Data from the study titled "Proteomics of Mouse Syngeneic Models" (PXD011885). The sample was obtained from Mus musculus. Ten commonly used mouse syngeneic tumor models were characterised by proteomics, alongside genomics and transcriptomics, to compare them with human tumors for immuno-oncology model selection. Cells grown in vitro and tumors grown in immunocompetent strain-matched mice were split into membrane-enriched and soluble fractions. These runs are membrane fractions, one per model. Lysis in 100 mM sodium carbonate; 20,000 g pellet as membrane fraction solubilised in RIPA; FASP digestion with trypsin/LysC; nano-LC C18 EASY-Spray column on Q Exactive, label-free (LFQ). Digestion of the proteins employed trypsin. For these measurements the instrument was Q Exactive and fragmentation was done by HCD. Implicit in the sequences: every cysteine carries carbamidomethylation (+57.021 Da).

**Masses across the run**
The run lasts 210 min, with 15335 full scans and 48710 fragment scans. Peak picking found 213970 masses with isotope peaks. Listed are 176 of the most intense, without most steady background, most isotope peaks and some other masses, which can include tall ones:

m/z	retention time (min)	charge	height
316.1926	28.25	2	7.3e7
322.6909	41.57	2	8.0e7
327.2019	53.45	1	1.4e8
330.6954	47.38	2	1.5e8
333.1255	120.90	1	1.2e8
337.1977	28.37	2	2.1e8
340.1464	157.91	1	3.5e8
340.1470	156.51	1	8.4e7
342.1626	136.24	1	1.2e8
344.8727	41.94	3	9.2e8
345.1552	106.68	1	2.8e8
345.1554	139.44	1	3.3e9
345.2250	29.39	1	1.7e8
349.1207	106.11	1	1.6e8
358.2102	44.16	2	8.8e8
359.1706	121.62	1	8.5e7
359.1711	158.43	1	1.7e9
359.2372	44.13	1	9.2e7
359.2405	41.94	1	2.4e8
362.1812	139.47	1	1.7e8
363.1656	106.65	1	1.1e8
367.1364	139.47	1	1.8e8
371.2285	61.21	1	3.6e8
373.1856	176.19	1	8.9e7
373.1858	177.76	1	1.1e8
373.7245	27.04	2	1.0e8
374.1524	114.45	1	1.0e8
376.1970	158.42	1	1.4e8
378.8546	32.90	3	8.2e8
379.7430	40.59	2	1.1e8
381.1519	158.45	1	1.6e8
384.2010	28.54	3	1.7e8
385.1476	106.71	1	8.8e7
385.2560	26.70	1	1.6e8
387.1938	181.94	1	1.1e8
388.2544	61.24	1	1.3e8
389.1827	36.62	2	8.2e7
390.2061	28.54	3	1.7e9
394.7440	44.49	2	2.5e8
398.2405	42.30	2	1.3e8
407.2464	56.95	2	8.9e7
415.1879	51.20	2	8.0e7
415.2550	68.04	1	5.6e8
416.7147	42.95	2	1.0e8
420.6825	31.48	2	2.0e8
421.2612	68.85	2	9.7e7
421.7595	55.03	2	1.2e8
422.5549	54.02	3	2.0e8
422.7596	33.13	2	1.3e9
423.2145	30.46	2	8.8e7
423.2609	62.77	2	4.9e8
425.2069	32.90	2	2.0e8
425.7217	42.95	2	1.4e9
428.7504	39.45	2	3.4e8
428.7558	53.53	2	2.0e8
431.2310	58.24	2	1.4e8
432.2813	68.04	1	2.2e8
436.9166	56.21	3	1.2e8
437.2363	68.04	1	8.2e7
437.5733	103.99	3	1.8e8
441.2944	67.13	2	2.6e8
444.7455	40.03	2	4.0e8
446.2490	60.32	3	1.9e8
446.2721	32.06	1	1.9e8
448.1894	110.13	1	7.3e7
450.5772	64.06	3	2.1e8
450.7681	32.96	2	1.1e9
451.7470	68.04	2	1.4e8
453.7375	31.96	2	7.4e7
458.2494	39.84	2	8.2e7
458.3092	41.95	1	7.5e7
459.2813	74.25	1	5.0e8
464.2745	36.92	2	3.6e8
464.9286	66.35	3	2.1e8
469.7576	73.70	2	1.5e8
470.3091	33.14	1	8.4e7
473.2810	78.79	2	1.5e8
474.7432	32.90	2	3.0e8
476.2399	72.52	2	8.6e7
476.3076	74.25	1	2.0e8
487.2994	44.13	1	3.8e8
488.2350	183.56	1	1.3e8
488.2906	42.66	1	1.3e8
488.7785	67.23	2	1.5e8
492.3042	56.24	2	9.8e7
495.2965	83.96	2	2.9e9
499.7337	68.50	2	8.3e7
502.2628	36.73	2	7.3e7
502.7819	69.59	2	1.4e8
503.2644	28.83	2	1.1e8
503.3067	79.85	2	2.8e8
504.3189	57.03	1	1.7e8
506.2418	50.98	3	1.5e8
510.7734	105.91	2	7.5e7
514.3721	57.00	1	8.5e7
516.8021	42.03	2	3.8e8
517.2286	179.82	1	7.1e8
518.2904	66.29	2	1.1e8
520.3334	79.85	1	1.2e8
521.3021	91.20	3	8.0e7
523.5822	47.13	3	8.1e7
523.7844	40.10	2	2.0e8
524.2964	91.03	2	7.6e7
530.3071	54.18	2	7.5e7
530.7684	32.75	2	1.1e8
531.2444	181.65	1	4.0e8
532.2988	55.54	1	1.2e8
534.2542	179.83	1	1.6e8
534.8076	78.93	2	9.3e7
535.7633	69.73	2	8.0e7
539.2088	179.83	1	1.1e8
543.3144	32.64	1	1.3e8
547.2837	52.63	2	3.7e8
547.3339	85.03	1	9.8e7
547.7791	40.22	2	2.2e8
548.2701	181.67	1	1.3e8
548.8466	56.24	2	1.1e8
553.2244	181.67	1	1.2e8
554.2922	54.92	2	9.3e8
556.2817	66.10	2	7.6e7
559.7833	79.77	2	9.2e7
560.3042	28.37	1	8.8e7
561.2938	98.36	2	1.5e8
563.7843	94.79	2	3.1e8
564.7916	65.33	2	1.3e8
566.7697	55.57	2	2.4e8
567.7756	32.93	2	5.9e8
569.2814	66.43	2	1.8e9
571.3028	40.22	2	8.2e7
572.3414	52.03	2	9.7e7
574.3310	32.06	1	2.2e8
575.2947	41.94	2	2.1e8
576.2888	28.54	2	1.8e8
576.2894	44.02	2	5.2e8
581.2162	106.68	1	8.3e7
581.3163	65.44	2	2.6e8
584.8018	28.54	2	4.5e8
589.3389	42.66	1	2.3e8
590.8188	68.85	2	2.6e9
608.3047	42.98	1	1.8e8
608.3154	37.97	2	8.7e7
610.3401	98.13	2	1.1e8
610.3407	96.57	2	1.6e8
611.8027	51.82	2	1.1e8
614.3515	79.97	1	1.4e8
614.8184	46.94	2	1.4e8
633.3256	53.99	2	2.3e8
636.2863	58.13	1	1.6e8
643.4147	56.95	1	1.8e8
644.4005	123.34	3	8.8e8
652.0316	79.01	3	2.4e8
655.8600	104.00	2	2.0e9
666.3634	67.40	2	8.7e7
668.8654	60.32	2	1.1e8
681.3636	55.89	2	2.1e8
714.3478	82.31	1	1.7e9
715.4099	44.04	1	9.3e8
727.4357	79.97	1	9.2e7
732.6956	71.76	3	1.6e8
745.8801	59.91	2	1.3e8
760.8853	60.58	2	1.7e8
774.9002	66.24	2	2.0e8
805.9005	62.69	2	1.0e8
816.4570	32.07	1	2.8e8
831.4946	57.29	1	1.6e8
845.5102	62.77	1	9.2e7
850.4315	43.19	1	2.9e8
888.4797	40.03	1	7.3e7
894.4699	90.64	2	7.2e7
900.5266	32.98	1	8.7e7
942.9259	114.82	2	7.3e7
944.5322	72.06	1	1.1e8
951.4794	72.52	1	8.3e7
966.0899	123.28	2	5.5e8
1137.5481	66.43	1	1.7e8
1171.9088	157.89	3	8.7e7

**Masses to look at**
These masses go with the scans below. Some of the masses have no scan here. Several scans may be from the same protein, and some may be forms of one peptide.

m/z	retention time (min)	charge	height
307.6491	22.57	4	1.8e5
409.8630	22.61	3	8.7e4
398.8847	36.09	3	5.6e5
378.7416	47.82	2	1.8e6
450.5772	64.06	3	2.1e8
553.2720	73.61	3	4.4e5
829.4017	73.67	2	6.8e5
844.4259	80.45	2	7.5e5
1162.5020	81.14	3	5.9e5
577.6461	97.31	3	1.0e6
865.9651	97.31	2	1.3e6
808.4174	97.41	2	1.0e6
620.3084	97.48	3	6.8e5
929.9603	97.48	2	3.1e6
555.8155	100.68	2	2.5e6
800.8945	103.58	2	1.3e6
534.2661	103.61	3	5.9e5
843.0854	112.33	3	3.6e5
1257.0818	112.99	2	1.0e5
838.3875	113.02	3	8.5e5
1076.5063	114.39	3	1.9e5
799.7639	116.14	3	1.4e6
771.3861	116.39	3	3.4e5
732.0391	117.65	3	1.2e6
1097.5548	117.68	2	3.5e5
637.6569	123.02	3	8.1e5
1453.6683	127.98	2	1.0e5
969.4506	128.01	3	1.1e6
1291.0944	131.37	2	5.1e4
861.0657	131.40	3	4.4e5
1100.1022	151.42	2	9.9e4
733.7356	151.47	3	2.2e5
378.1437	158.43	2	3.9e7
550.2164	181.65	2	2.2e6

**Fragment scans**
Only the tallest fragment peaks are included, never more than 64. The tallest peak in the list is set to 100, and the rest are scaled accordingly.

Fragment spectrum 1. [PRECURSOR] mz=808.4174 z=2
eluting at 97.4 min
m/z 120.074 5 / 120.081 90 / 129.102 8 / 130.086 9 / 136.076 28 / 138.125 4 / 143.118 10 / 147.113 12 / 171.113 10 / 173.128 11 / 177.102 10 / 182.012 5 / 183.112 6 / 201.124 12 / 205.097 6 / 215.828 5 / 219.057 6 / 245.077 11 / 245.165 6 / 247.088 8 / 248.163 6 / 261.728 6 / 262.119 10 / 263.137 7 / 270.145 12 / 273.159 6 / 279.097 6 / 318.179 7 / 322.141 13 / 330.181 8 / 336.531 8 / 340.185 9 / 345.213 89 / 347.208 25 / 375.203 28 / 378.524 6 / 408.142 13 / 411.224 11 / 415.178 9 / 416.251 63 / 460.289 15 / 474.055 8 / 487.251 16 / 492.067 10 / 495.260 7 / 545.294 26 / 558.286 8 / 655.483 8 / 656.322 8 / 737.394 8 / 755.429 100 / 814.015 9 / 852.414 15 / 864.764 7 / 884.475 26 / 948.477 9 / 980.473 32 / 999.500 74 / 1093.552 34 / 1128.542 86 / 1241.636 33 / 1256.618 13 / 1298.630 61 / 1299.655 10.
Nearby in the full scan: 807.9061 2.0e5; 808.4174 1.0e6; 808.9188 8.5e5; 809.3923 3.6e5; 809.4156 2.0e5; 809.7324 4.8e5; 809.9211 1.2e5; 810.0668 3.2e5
Best hit: LGFGLEDEPLEAPTK, 99%
Labelled peaks: 120.081: imm F; 129.102: y1-H2O; 130.086: y1-NH3; 143.118: a2; 147.113: y1; 171.113: b2; 177.102: GF-CO internal; 205.097: GF internal; 245.077: ED internal; 248.163: y2; 262.119: GFG internal; 270.145: APT internal; 318.179: b3; 340.185: EPL internal; 345.213: y3; 347.208: a4; 375.203: b4; 411.224: PLEA internal; 416.251: y4; 545.294: y5; 755.429: y7; 884.475: y8; 999.500: y9; 1128.542: y10; 1241.636: y11

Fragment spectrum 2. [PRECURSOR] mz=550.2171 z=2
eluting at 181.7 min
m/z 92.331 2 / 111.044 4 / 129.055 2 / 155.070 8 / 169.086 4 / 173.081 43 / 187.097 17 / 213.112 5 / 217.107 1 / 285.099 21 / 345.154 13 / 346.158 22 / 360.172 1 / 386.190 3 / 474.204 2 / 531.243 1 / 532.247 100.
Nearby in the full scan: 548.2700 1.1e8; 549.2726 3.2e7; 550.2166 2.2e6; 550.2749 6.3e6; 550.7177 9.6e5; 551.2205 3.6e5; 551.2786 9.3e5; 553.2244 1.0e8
Best hit: IACEEEFSD, 35%
Labelled peaks: 345.154: b3; 474.204: b4

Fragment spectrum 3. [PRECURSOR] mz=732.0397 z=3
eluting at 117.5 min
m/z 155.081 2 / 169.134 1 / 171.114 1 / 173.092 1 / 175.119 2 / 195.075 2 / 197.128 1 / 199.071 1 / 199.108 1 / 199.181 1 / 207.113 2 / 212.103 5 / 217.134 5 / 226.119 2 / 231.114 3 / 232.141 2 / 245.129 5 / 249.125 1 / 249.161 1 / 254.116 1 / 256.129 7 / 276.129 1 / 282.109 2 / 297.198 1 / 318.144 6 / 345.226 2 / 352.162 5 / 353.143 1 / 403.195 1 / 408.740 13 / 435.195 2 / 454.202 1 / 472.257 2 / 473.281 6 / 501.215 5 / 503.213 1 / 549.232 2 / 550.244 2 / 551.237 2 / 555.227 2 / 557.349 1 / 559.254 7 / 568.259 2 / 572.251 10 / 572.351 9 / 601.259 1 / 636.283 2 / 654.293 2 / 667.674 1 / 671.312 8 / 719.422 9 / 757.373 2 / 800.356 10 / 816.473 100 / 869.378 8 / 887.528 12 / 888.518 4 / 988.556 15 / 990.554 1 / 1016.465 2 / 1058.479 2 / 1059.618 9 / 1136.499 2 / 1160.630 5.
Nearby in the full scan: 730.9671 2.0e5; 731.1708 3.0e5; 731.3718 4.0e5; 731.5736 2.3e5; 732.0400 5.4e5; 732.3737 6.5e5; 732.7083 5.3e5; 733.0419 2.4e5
Best hit: NPSAMAVESFTATAPFVQIGR, 99%
Labelled peaks: 155.081: TA-H2O internal; 171.114: AV internal; 173.092: TA internal; 175.119: y1; 195.075: b2-NH3; 212.103: b2; 217.134: PF-CO internal; 231.114: FT-H2O internal; 232.141: y2; 245.129: PF internal; 249.125: FT internal; 256.129: PSA internal; 282.109: b3-NH3; 345.226: y3; 352.162: b4-H2O; 353.143: b4-NH3; 408.740: y7++; 472.257: PFVQ internal; 473.281: y4; 501.215: b5; 555.227: b6-NH3; 572.251: b6; 572.351: y5; 654.293: b7-NH3; 671.312: b7; 719.422: y6; 800.356: b8; 816.473: y7; 869.378: b9-H2O; 988.556: y9; 1016.465: b10-H2O; 1160.630: y11

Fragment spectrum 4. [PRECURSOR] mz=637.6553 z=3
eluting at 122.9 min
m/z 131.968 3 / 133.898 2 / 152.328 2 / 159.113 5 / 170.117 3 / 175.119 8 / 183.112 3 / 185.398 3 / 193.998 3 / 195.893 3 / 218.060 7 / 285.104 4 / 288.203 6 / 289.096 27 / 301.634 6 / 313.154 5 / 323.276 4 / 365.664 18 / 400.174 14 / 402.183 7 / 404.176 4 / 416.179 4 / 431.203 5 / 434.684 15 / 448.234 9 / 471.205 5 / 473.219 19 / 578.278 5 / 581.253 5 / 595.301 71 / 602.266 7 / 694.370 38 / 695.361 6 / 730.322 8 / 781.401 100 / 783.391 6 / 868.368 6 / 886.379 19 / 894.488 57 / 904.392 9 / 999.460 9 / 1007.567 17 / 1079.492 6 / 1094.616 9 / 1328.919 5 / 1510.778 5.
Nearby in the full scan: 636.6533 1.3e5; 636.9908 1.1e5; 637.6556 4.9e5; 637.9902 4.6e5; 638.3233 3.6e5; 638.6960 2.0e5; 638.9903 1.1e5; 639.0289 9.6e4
Best hit: CGAIAEQSSLLSVFCLR, 99%
Labelled peaks: 175.119: y1; 218.060: b2; 288.203: y2; 289.096: b3; 402.183: b4; 416.179: AEQS internal; 431.203: y3-NH3; 448.234: y3; 473.219: b5; 578.278: y4-NH3; 595.301: y4; 602.266: b6; 694.370: y5; 730.322: b7; 781.401: y6; 886.379: b9-H2O; 894.488: y7; 904.392: b9; 999.460: b10-H2O; 1007.567: y8; 1094.616: y9

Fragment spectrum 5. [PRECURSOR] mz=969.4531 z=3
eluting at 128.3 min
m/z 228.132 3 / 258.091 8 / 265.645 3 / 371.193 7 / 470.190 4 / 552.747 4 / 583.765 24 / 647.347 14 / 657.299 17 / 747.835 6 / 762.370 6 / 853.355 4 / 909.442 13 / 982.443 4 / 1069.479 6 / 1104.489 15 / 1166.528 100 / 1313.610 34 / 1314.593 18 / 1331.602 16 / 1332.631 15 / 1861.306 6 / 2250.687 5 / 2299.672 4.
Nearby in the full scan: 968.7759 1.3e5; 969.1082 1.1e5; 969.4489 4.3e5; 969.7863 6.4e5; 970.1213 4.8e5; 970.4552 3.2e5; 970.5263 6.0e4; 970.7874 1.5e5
Best hit: VGVDPDQETYINYVFPCFDSAQSVR, 90%
Labelled peaks: 228.132: IN internal; 258.091: PC internal; 371.193: b4; 470.190: PDQE internal; 583.765: y10++; 647.347: y6; 657.299: y11++; 762.370: y7; 909.442: y8; 1069.479: y9; 1104.489: b10; 1166.528: y10; 1313.610: y11; 1314.593: b12-NH3; 1331.602: b12

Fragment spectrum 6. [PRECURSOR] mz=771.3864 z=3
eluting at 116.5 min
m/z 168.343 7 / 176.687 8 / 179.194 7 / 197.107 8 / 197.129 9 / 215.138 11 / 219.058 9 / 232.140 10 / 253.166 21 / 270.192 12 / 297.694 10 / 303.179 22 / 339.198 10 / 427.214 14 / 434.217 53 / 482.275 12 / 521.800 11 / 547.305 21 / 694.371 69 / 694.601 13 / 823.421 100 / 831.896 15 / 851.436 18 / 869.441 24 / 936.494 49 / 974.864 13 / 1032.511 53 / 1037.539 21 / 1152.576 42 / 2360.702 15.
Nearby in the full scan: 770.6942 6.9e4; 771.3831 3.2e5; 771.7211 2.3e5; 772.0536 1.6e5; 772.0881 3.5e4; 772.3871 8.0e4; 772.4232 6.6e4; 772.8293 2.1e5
Best hit: LRPDVNSSYQDTLEFLMAGR, 99%
Labelled peaks: 197.129: TL-H2O internal; 215.138: TL internal; 232.140: y2; 253.166: b2-NH3; 270.192: b2; 303.179: y3; 434.217: y4; 482.275: b4; 547.305: y5; 694.371: y6; 823.421: y7; 851.436: b8-H2O; 869.441: b8; 936.494: y8; 1032.511: b9; 1037.539: y9; 1152.576: y10

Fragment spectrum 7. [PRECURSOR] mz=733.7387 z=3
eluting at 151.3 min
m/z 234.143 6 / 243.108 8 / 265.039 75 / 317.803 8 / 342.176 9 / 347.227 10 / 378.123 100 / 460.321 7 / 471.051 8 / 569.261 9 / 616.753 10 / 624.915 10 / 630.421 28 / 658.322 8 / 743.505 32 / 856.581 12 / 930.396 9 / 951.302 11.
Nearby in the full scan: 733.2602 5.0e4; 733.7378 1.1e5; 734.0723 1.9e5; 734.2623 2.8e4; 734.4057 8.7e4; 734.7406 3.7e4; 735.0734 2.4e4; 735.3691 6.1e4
Best hit: QNVVFSSETYSTLIGLLLSK, 90%
Labelled peaks: 234.143: y2; 243.108: b2; 342.176: b3; 347.227: y3; 460.321: y4; 630.421: y6; 658.322: b6-NH3; 743.505: y7; 856.581: y8

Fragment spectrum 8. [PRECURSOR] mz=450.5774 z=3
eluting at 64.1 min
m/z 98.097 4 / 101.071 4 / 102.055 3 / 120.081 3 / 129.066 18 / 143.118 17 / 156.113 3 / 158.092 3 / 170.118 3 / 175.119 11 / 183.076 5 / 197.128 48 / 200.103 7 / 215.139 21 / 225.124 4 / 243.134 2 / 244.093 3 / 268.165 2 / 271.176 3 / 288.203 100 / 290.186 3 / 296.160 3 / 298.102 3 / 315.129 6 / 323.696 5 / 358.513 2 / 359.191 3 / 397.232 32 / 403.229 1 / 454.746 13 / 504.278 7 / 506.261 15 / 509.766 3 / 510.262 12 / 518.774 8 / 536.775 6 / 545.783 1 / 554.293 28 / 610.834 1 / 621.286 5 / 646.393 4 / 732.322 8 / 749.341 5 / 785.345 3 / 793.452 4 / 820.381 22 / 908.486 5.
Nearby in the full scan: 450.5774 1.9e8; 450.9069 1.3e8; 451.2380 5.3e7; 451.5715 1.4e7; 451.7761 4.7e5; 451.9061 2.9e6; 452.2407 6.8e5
Best hit: EIREGADYKLR, 65%
Labelled peaks: 101.071: GA-CO internal; 102.055: a1; 129.066: GA internal; 158.092: y1-NH3; 175.119: y1; 215.139: a2; 225.124: b2-H2O; 243.134: b2; 244.093: GAD internal; 271.176: y2-NH3; 288.203: y2; 290.186: y4++; 510.262: b4-H2O; 545.783: y9-NH3++; 554.293: y9++; 610.834: y10++

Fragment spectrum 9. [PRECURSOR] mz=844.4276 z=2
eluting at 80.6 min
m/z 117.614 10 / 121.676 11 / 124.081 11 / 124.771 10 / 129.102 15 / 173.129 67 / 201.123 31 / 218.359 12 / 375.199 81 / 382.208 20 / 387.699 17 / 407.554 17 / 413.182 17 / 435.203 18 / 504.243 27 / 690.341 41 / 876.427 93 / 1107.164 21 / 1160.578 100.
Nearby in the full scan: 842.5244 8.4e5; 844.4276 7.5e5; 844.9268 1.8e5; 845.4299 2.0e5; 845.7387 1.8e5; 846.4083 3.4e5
Best hit: SLAGAQGNLWSVEGGNK, 90%
Labelled peaks: 129.102: y1-H2O; 173.129: a2; 201.123: b2; 375.199: y4; 382.208: b5-H2O; 504.243: y5; 690.341: y7; 876.427: y8; 1160.578: y11

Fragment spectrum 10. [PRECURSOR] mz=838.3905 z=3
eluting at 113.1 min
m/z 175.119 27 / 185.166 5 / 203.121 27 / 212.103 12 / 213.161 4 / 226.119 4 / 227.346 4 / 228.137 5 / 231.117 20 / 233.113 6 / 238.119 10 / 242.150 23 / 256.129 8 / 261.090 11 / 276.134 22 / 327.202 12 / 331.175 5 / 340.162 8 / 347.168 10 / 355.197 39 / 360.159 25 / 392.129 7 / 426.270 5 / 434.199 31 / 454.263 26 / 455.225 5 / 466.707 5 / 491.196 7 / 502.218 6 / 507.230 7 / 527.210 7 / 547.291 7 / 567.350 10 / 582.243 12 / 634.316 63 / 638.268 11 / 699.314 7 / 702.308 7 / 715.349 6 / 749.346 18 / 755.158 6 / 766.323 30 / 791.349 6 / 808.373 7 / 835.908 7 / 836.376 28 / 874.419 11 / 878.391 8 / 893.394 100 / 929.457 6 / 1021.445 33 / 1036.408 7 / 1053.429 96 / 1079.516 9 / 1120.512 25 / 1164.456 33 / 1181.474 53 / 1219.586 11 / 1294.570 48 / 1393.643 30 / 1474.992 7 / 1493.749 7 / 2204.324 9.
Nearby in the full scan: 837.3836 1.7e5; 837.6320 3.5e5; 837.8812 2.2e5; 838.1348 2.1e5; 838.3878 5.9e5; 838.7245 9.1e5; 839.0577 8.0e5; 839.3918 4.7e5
Best hit: VMEMFQPSAVVLQCGSDSLSGDR, 99%
Labelled peaks: 175.119: y1; 185.166: VL-CO internal; 203.121: a2; 213.161: VL internal; 226.119: QP internal; 231.117: b2; 238.119: PSA-H2O internal; 242.150: LQ internal; 256.129: PSA internal; 261.090: ME internal; 276.134: FQ internal; 347.168: y3; 355.197: PSAV internal; 360.159: b3; 392.129: MEM internal; 434.199: y4; 454.263: PSAVV internal; 491.196: b4; 527.210: y10++; 547.291: y5; 567.350: PSAVVL internal; 582.243: y11-H2O++; 634.316: y6; 638.268: b5; 749.346: y7; 766.323: b6; 836.376: y8; 874.419: y17++; 893.394: y9; 1021.445: b9; 1036.408: y10-NH3; 1053.429: y10; 1120.512: b10; 1164.456: y11-NH3; 1181.474: y11; 1219.586: b11; 1294.570: y12; 1393.643: y13

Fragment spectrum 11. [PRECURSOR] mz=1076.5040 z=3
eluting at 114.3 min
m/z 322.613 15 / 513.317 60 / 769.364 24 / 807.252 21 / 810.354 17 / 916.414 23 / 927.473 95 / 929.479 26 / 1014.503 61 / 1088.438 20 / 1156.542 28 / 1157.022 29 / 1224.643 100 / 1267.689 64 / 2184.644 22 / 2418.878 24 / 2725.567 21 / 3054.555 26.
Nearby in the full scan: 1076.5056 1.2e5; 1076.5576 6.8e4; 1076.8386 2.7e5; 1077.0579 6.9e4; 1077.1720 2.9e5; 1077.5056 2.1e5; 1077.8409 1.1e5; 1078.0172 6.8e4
Best hit: SESAAVELEPGLEPSSCMEPISPEGMPGIAR, 60%
Labelled peaks: 513.317: y5; 927.473: y9; 1014.503: y10; 1156.542: y22++; 1224.643: y12

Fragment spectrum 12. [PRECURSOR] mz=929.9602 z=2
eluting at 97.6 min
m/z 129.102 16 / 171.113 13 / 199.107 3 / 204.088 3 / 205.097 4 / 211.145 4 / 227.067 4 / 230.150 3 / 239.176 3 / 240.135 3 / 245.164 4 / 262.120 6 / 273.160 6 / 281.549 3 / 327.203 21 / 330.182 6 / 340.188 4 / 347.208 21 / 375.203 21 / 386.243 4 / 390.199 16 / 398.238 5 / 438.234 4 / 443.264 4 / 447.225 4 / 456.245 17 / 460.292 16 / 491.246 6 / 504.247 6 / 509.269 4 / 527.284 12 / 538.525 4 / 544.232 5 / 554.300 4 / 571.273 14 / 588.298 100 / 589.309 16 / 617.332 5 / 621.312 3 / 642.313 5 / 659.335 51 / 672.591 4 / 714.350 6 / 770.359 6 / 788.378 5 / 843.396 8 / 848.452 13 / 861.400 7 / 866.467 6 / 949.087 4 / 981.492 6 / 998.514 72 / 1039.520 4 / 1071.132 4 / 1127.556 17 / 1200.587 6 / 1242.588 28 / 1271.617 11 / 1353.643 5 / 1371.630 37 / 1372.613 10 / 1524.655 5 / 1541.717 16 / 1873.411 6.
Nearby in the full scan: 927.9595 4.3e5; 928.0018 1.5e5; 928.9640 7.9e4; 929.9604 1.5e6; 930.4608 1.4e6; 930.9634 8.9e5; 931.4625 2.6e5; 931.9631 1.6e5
Against scan 1, this peptide measures about 243.09 Da heavier. Shared peaks include that scan's b2 and b4. Moved by the same mass: scan 1's y1 to 390.199 (y3 here), y2 to 491.246 (y4 here), y3 to 588.298 (y5 here), y4 to 659.335 (y6 here), y5 to 788.378 (y7 here).
Best hit: LGFGLEDEPLEAPTKEN, 99%
Labelled peaks: 171.113: b2; 199.107: PT internal; 205.097: GF internal; 211.145: PL internal; 230.150: TK internal; 262.120: GFG internal; 327.203: PTK internal; 340.188: EPL internal; 347.208: a4; 375.203: b4; 390.199: y3; 398.238: APTK internal; 447.225: FGLE internal; 456.245: PTKE internal; 491.246: y4; 571.273: y5-NH3; 588.298: y5; 617.332: b6; 642.313: y6-NH3; 659.335: y6; 714.350: b7-H2O; 770.359: y7-H2O; 788.378: y7; 843.396: b8-H2O; 861.400: b8; 981.492: y9-NH3; 998.514: y9; 1127.556: y10; 1200.587: b11; 1242.588: y11; 1271.617: b12; 1371.630: y12; 1541.717: y14

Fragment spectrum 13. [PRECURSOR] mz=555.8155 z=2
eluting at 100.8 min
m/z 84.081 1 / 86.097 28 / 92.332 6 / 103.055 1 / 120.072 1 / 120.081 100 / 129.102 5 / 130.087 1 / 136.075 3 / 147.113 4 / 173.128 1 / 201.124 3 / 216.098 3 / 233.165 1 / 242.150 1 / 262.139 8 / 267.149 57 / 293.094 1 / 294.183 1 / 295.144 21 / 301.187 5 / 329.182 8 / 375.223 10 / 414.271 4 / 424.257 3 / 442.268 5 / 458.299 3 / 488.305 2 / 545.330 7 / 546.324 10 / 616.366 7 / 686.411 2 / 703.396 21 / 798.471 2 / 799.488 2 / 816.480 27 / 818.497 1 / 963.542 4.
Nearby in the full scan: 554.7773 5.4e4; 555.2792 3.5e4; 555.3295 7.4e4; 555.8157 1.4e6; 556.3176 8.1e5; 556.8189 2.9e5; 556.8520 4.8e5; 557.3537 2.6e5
Best hit: FFLSAGLIDK, 99%
Labelled peaks: 84.081: imm K-NH3; 86.097: imm L/I; 120.081: imm F; 129.102: y1-H2O; 130.087: y1-NH3; 147.113: y1; 173.128: LS-CO internal; 201.124: LS internal; 216.098: SAG internal; 242.150: AGL internal; 262.139: y2; 267.149: a2; 295.144: b2; 329.182: LSAG internal; 375.223: y3; 488.305: y4; 545.330: y5; 616.366: y6; 703.396: y7; 798.471: y8-H2O; 816.480: y8; 963.542: y9

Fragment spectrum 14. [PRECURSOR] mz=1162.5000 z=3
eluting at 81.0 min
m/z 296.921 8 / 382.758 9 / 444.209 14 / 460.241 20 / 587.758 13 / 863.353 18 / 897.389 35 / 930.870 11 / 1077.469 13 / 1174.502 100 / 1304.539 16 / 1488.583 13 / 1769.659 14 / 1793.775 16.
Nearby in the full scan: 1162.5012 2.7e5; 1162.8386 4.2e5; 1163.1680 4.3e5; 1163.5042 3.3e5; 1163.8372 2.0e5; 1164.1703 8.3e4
Best hit: GEASVTNDNQSESSVSTPSASFEPDVCENPESK, 60%
Labelled peaks: 444.209: b5; 460.241: y4; 587.758: y10++; 863.353: y7; 1077.469: y9; 1174.502: y10; 1488.583: b15-NH3

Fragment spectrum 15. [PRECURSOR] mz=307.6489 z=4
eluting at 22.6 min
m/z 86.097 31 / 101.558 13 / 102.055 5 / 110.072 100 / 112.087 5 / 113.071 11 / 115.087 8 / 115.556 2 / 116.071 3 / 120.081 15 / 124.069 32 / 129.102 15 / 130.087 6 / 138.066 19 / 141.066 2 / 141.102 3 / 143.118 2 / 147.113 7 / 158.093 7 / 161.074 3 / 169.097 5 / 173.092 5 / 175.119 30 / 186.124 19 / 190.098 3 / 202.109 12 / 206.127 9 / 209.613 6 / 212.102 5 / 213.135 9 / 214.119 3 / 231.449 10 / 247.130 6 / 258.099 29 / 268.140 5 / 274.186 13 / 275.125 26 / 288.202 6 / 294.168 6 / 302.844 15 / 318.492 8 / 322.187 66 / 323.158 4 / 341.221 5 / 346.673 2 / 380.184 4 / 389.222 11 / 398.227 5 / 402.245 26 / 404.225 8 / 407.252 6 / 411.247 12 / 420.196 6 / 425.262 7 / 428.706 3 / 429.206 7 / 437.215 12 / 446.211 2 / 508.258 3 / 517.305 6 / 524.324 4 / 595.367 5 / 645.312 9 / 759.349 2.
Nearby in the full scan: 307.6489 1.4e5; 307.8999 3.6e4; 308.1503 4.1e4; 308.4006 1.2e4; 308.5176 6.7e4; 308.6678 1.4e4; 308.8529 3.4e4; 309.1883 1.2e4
Best hit: HHPPNHADFR, 90%
Labelled peaks: 110.072: imm H; 112.087: imm R-NH3; 120.081: imm F; 138.066: b2++; 158.093: y1-NH3; 175.119: y1; 212.102: PN internal; 247.130: a2; 275.125: b2; 318.492: y8+++; 322.187: y2; 323.158: y5++; 380.184: y6++; 428.706: y7++; 437.215: y3; 645.312: y5; 759.349: y6

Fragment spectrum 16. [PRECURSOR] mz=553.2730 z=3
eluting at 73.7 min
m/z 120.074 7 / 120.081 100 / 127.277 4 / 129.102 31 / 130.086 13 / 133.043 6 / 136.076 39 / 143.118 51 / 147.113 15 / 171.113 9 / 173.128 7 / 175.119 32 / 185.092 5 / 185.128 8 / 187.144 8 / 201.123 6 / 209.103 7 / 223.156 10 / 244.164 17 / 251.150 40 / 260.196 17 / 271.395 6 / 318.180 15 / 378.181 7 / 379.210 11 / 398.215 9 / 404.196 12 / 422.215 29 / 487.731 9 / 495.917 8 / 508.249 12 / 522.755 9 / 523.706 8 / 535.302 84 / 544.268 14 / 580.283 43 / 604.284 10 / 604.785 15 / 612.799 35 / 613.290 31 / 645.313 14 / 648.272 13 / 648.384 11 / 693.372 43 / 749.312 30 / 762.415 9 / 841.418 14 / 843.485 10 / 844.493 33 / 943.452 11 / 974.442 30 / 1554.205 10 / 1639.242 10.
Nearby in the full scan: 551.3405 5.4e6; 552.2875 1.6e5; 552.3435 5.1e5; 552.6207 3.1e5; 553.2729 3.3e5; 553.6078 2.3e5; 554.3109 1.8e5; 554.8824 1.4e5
Best hit: HAAAALINFTEDCPK, 99%
Labelled peaks: 120.081: imm F; 129.102: y1-H2O; 130.086: y1-NH3; 133.043: imm C(cam); 147.113: y1; 209.103: b2; 244.164: y2; 404.196: y3; 422.215: b5; 535.302: b6; 645.313: y11-H2O++; 648.272: y5; 648.384: b7; 749.312: y6; 762.415: b8

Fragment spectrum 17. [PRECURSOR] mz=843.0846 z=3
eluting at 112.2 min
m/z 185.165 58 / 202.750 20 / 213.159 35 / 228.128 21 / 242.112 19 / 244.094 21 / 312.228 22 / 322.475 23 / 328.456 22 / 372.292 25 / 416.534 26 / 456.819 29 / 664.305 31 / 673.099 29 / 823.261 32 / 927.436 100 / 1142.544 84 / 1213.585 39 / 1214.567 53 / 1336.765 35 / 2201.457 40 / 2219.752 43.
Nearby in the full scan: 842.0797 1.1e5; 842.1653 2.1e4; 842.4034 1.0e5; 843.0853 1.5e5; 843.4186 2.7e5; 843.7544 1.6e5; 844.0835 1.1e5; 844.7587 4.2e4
Best hit: VIVNSMSVQDLQASQSACYWLK, 90%
Labelled peaks: 185.165: a2; 213.159: b2; 244.094: QD internal; 312.228: b3; 927.436: y7; 1142.544: y9; 1213.585: y10; 1214.567: y21++

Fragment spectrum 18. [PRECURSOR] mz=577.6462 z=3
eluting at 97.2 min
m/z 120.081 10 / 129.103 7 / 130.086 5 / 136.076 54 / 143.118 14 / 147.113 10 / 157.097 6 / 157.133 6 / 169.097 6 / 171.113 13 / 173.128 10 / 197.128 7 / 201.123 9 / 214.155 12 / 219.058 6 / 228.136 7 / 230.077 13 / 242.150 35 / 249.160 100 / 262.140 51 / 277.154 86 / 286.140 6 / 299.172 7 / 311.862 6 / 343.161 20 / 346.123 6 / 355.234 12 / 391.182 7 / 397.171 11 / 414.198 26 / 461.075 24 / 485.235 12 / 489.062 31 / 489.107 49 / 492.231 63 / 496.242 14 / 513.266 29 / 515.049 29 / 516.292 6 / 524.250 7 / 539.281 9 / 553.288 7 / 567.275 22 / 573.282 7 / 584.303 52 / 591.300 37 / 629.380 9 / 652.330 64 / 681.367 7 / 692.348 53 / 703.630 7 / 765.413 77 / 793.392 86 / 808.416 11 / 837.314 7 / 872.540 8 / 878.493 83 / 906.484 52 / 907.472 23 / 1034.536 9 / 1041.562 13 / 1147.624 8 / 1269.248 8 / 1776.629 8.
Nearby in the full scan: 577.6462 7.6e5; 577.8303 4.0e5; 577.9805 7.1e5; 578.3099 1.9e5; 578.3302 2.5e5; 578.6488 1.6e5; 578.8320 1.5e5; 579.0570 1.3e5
Best hit: VADNLAIQLTTVTEDK, 99%
Labelled peaks: 129.103: y1-H2O; 130.086: y1-NH3; 143.118: a2; 147.113: y1; 171.113: b2; 262.140: y2; 286.140: b3; 299.172: NLA internal; 343.161: DNL internal; 346.123: TED internal; 355.234: IQL internal; 391.182: y3; 414.198: ADNL internal; 492.231: y4; 496.242: b5-NH3; 513.266: b5; 567.275: b6-NH3; 573.282: y5-H2O; 584.303: b6; 591.300: y5; 692.348: y6; 793.392: y7; 808.416: b8-NH3; 906.484: y8; 1034.536: y9; 1147.624: y10

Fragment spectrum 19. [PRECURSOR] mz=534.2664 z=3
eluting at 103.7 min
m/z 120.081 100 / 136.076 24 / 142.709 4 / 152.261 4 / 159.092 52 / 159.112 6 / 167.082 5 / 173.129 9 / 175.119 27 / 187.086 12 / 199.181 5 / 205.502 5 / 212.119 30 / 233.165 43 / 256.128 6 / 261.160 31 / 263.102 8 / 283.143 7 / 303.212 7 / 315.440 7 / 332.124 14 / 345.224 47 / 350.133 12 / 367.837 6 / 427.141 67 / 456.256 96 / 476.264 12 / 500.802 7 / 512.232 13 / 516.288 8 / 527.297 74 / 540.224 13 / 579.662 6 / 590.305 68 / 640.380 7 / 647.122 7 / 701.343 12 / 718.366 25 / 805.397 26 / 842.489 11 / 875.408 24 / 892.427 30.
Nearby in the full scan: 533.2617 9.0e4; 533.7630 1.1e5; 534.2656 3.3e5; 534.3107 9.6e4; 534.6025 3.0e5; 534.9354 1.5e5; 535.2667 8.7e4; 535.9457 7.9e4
Best hit: FLFDSVSSQNMGLR, 99%
Labelled peaks: 120.081: imm F; 175.119: y1; 233.165: a2; 261.160: b2; 263.102: FD internal; 332.124: FDS-H2O internal; 345.224: y3; 350.133: FDS internal; 476.264: y4; 590.305: y5; 701.343: y6-NH3; 718.366: y6; 805.397: y7; 875.408: y8-NH3; 892.427: y8

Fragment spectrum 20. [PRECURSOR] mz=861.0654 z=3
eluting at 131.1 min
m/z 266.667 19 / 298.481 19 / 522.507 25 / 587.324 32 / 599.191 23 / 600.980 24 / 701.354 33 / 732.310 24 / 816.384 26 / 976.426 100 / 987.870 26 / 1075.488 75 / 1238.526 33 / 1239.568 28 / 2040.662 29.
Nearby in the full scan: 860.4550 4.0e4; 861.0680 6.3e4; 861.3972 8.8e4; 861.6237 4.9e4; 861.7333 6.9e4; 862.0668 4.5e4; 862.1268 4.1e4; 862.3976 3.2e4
Best hit: YAEYFISPMLQYVCDNSPEVR, 90%
Labelled peaks: 587.324: y5; 701.354: y6; 816.384: y7; 976.426: y8; 1075.488: y9; 1238.526: y10

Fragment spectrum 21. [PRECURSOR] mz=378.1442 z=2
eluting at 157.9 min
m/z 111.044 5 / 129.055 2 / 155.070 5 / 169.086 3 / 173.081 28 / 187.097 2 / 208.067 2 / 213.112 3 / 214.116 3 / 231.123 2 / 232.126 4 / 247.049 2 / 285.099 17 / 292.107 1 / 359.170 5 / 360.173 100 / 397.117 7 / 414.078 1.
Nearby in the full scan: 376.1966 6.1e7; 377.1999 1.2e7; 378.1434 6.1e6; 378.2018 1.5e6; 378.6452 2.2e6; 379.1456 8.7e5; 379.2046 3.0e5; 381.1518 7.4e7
Best hit: unknown

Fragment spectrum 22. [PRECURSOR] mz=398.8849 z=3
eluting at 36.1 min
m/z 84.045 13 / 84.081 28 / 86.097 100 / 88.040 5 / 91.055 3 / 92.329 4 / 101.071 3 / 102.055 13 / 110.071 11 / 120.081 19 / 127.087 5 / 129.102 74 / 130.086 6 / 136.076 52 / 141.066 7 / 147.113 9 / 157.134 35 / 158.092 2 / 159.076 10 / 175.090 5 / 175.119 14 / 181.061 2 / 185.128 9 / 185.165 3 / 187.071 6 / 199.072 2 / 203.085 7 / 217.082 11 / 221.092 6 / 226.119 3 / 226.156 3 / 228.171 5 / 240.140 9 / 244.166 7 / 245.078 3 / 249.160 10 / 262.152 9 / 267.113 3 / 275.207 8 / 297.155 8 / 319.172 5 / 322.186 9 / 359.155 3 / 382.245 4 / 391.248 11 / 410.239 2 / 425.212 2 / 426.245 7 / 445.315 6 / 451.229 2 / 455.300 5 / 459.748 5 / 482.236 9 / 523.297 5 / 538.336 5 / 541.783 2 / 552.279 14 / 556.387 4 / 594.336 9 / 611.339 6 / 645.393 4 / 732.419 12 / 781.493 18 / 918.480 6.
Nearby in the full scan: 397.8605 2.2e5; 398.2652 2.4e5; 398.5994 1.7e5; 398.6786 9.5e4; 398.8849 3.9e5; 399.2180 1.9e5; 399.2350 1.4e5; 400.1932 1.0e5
Best hit: IYGESAEAVKK, 99%
Labelled peaks: 84.045: imm E-H2O; 84.081: imm K-NH3; 86.097: imm L/I; 102.055: imm E; 129.102: y1-H2O; 130.086: y1-NH3; 136.076: imm Y; 147.113: y1; 249.160: a2; 275.207: y2; 359.155: SAEA internal; 445.315: y4; 451.229: y9-NH3++; 459.748: y9++; 645.393: y6; 732.419: y7; 918.480: y9

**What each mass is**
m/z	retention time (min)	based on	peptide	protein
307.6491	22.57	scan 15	HHPPNHADFR	Farp1
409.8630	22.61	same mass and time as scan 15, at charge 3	HHPPNHADFR	Farp1
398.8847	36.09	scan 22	IYGESAEAVKK	Fxr1
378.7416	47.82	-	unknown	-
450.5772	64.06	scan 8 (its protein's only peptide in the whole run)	EIREGADYKLR (uncertain)	Ttn, if the peptide is right (rests on one peptide)
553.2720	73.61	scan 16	HAAAALINFTEDCPK	Ipo5
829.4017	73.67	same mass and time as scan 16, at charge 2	HAAAALINFTEDCPK	Ipo5
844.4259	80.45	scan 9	SLAGAQGNLWSVEGGNK	Pcyox1l
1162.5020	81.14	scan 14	GEASVTNDNQSESSVSTPSASFEPDVCENPESK (uncertain)	Ubxn4, if the peptide is right
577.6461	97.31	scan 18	VADNLAIQLTTVTEDK	Ilf3
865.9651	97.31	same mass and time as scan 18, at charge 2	VADNLAIQLTTVTEDK	Ilf3
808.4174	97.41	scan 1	LGFGLEDEPLEAPTK	Erlin2
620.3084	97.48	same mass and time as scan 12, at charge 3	LGFGLEDEPLEAPTKEN	Erlin2
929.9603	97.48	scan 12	LGFGLEDEPLEAPTKEN	Erlin2
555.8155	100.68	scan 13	FFLSAGLIDK	Tmem43
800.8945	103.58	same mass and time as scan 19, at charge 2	FLFDSVSSQNMGLR	Ipo5
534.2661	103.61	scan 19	FLFDSVSSQNMGLR	Ipo5
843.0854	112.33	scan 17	VIVNSMSVQDLQASQSACYWLK	Slc39a14
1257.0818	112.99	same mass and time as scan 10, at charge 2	VMEMFQPSAVVLQCGSDSLSGDR	Hdac1
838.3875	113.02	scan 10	VMEMFQPSAVVLQCGSDSLSGDR	Hdac1
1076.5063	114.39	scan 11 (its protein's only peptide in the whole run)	SESAAVELEPGLEPSSCMEPISPEGMPGIAR (uncertain)	Expressed sequence AU018091 (E9PWS4), if the peptide is right (rests on one peptide)
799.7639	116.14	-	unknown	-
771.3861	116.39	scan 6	LRPDVNSSYQDTLEFLMAGR	Farp1
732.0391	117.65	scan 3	NPSAMAVESFTATAPFVQIGR	Tmem43
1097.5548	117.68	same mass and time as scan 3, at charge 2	NPSAMAVESFTATAPFVQIGR	Tmem43
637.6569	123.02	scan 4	CGAIAEQSSLLSVFCLR	Lrpprc
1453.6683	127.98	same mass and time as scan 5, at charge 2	VGVDPDQETYINYVFPCFDSAQSVR	Lrpprc
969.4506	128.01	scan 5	VGVDPDQETYINYVFPCFDSAQSVR	Lrpprc
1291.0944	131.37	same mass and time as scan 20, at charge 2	YAEYFISPMLQYVCDNSPEVR	Ipo5
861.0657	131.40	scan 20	YAEYFISPMLQYVCDNSPEVR	Ipo5
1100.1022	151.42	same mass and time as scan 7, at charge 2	QNVVFSSETYSTLIGLLLSK	Lrpprc
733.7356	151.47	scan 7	QNVVFSSETYSTLIGLLLSK	Lrpprc
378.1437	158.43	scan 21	unknown	-
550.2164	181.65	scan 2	IACEEEFSD (only a guess)	Hdac1, if the peptide is right

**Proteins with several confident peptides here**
- Scans 1 and 12: 2 peptides of Erlin-2 (Erlin2, Q8BFZ9). These scans cover residues 324-340 of its 340 residues.
- Scans 3 and 13: 2 peptides of Transmembrane protein 43 (Tmem43, Q9DBS1). These scans cover residues 169-199 of its 400 residues.
- Scans 4, 5 and 7: 3 peptides of Leucine-rich PPR motif-containing protein, mitochondrial (Lrpprc, Q6PB66). These scans cover residues 467-491, 1060-1079 and 1275-1291 of its 1392 residues.
- Scans 6 and 15: 2 peptides of FERM, ARHGEF and pleckstrin domain-containing protein 1 (Farp1, F8VPU2). These scans cover residues 280-299 and 705-714 of its 1048 residues.
- Scans 16, 19 and 20: 3 peptides of Importin-5 (Ipo5, Q8BKC5). These scans cover residues 135-148, 461-475 and 902-922 of its 1097 residues.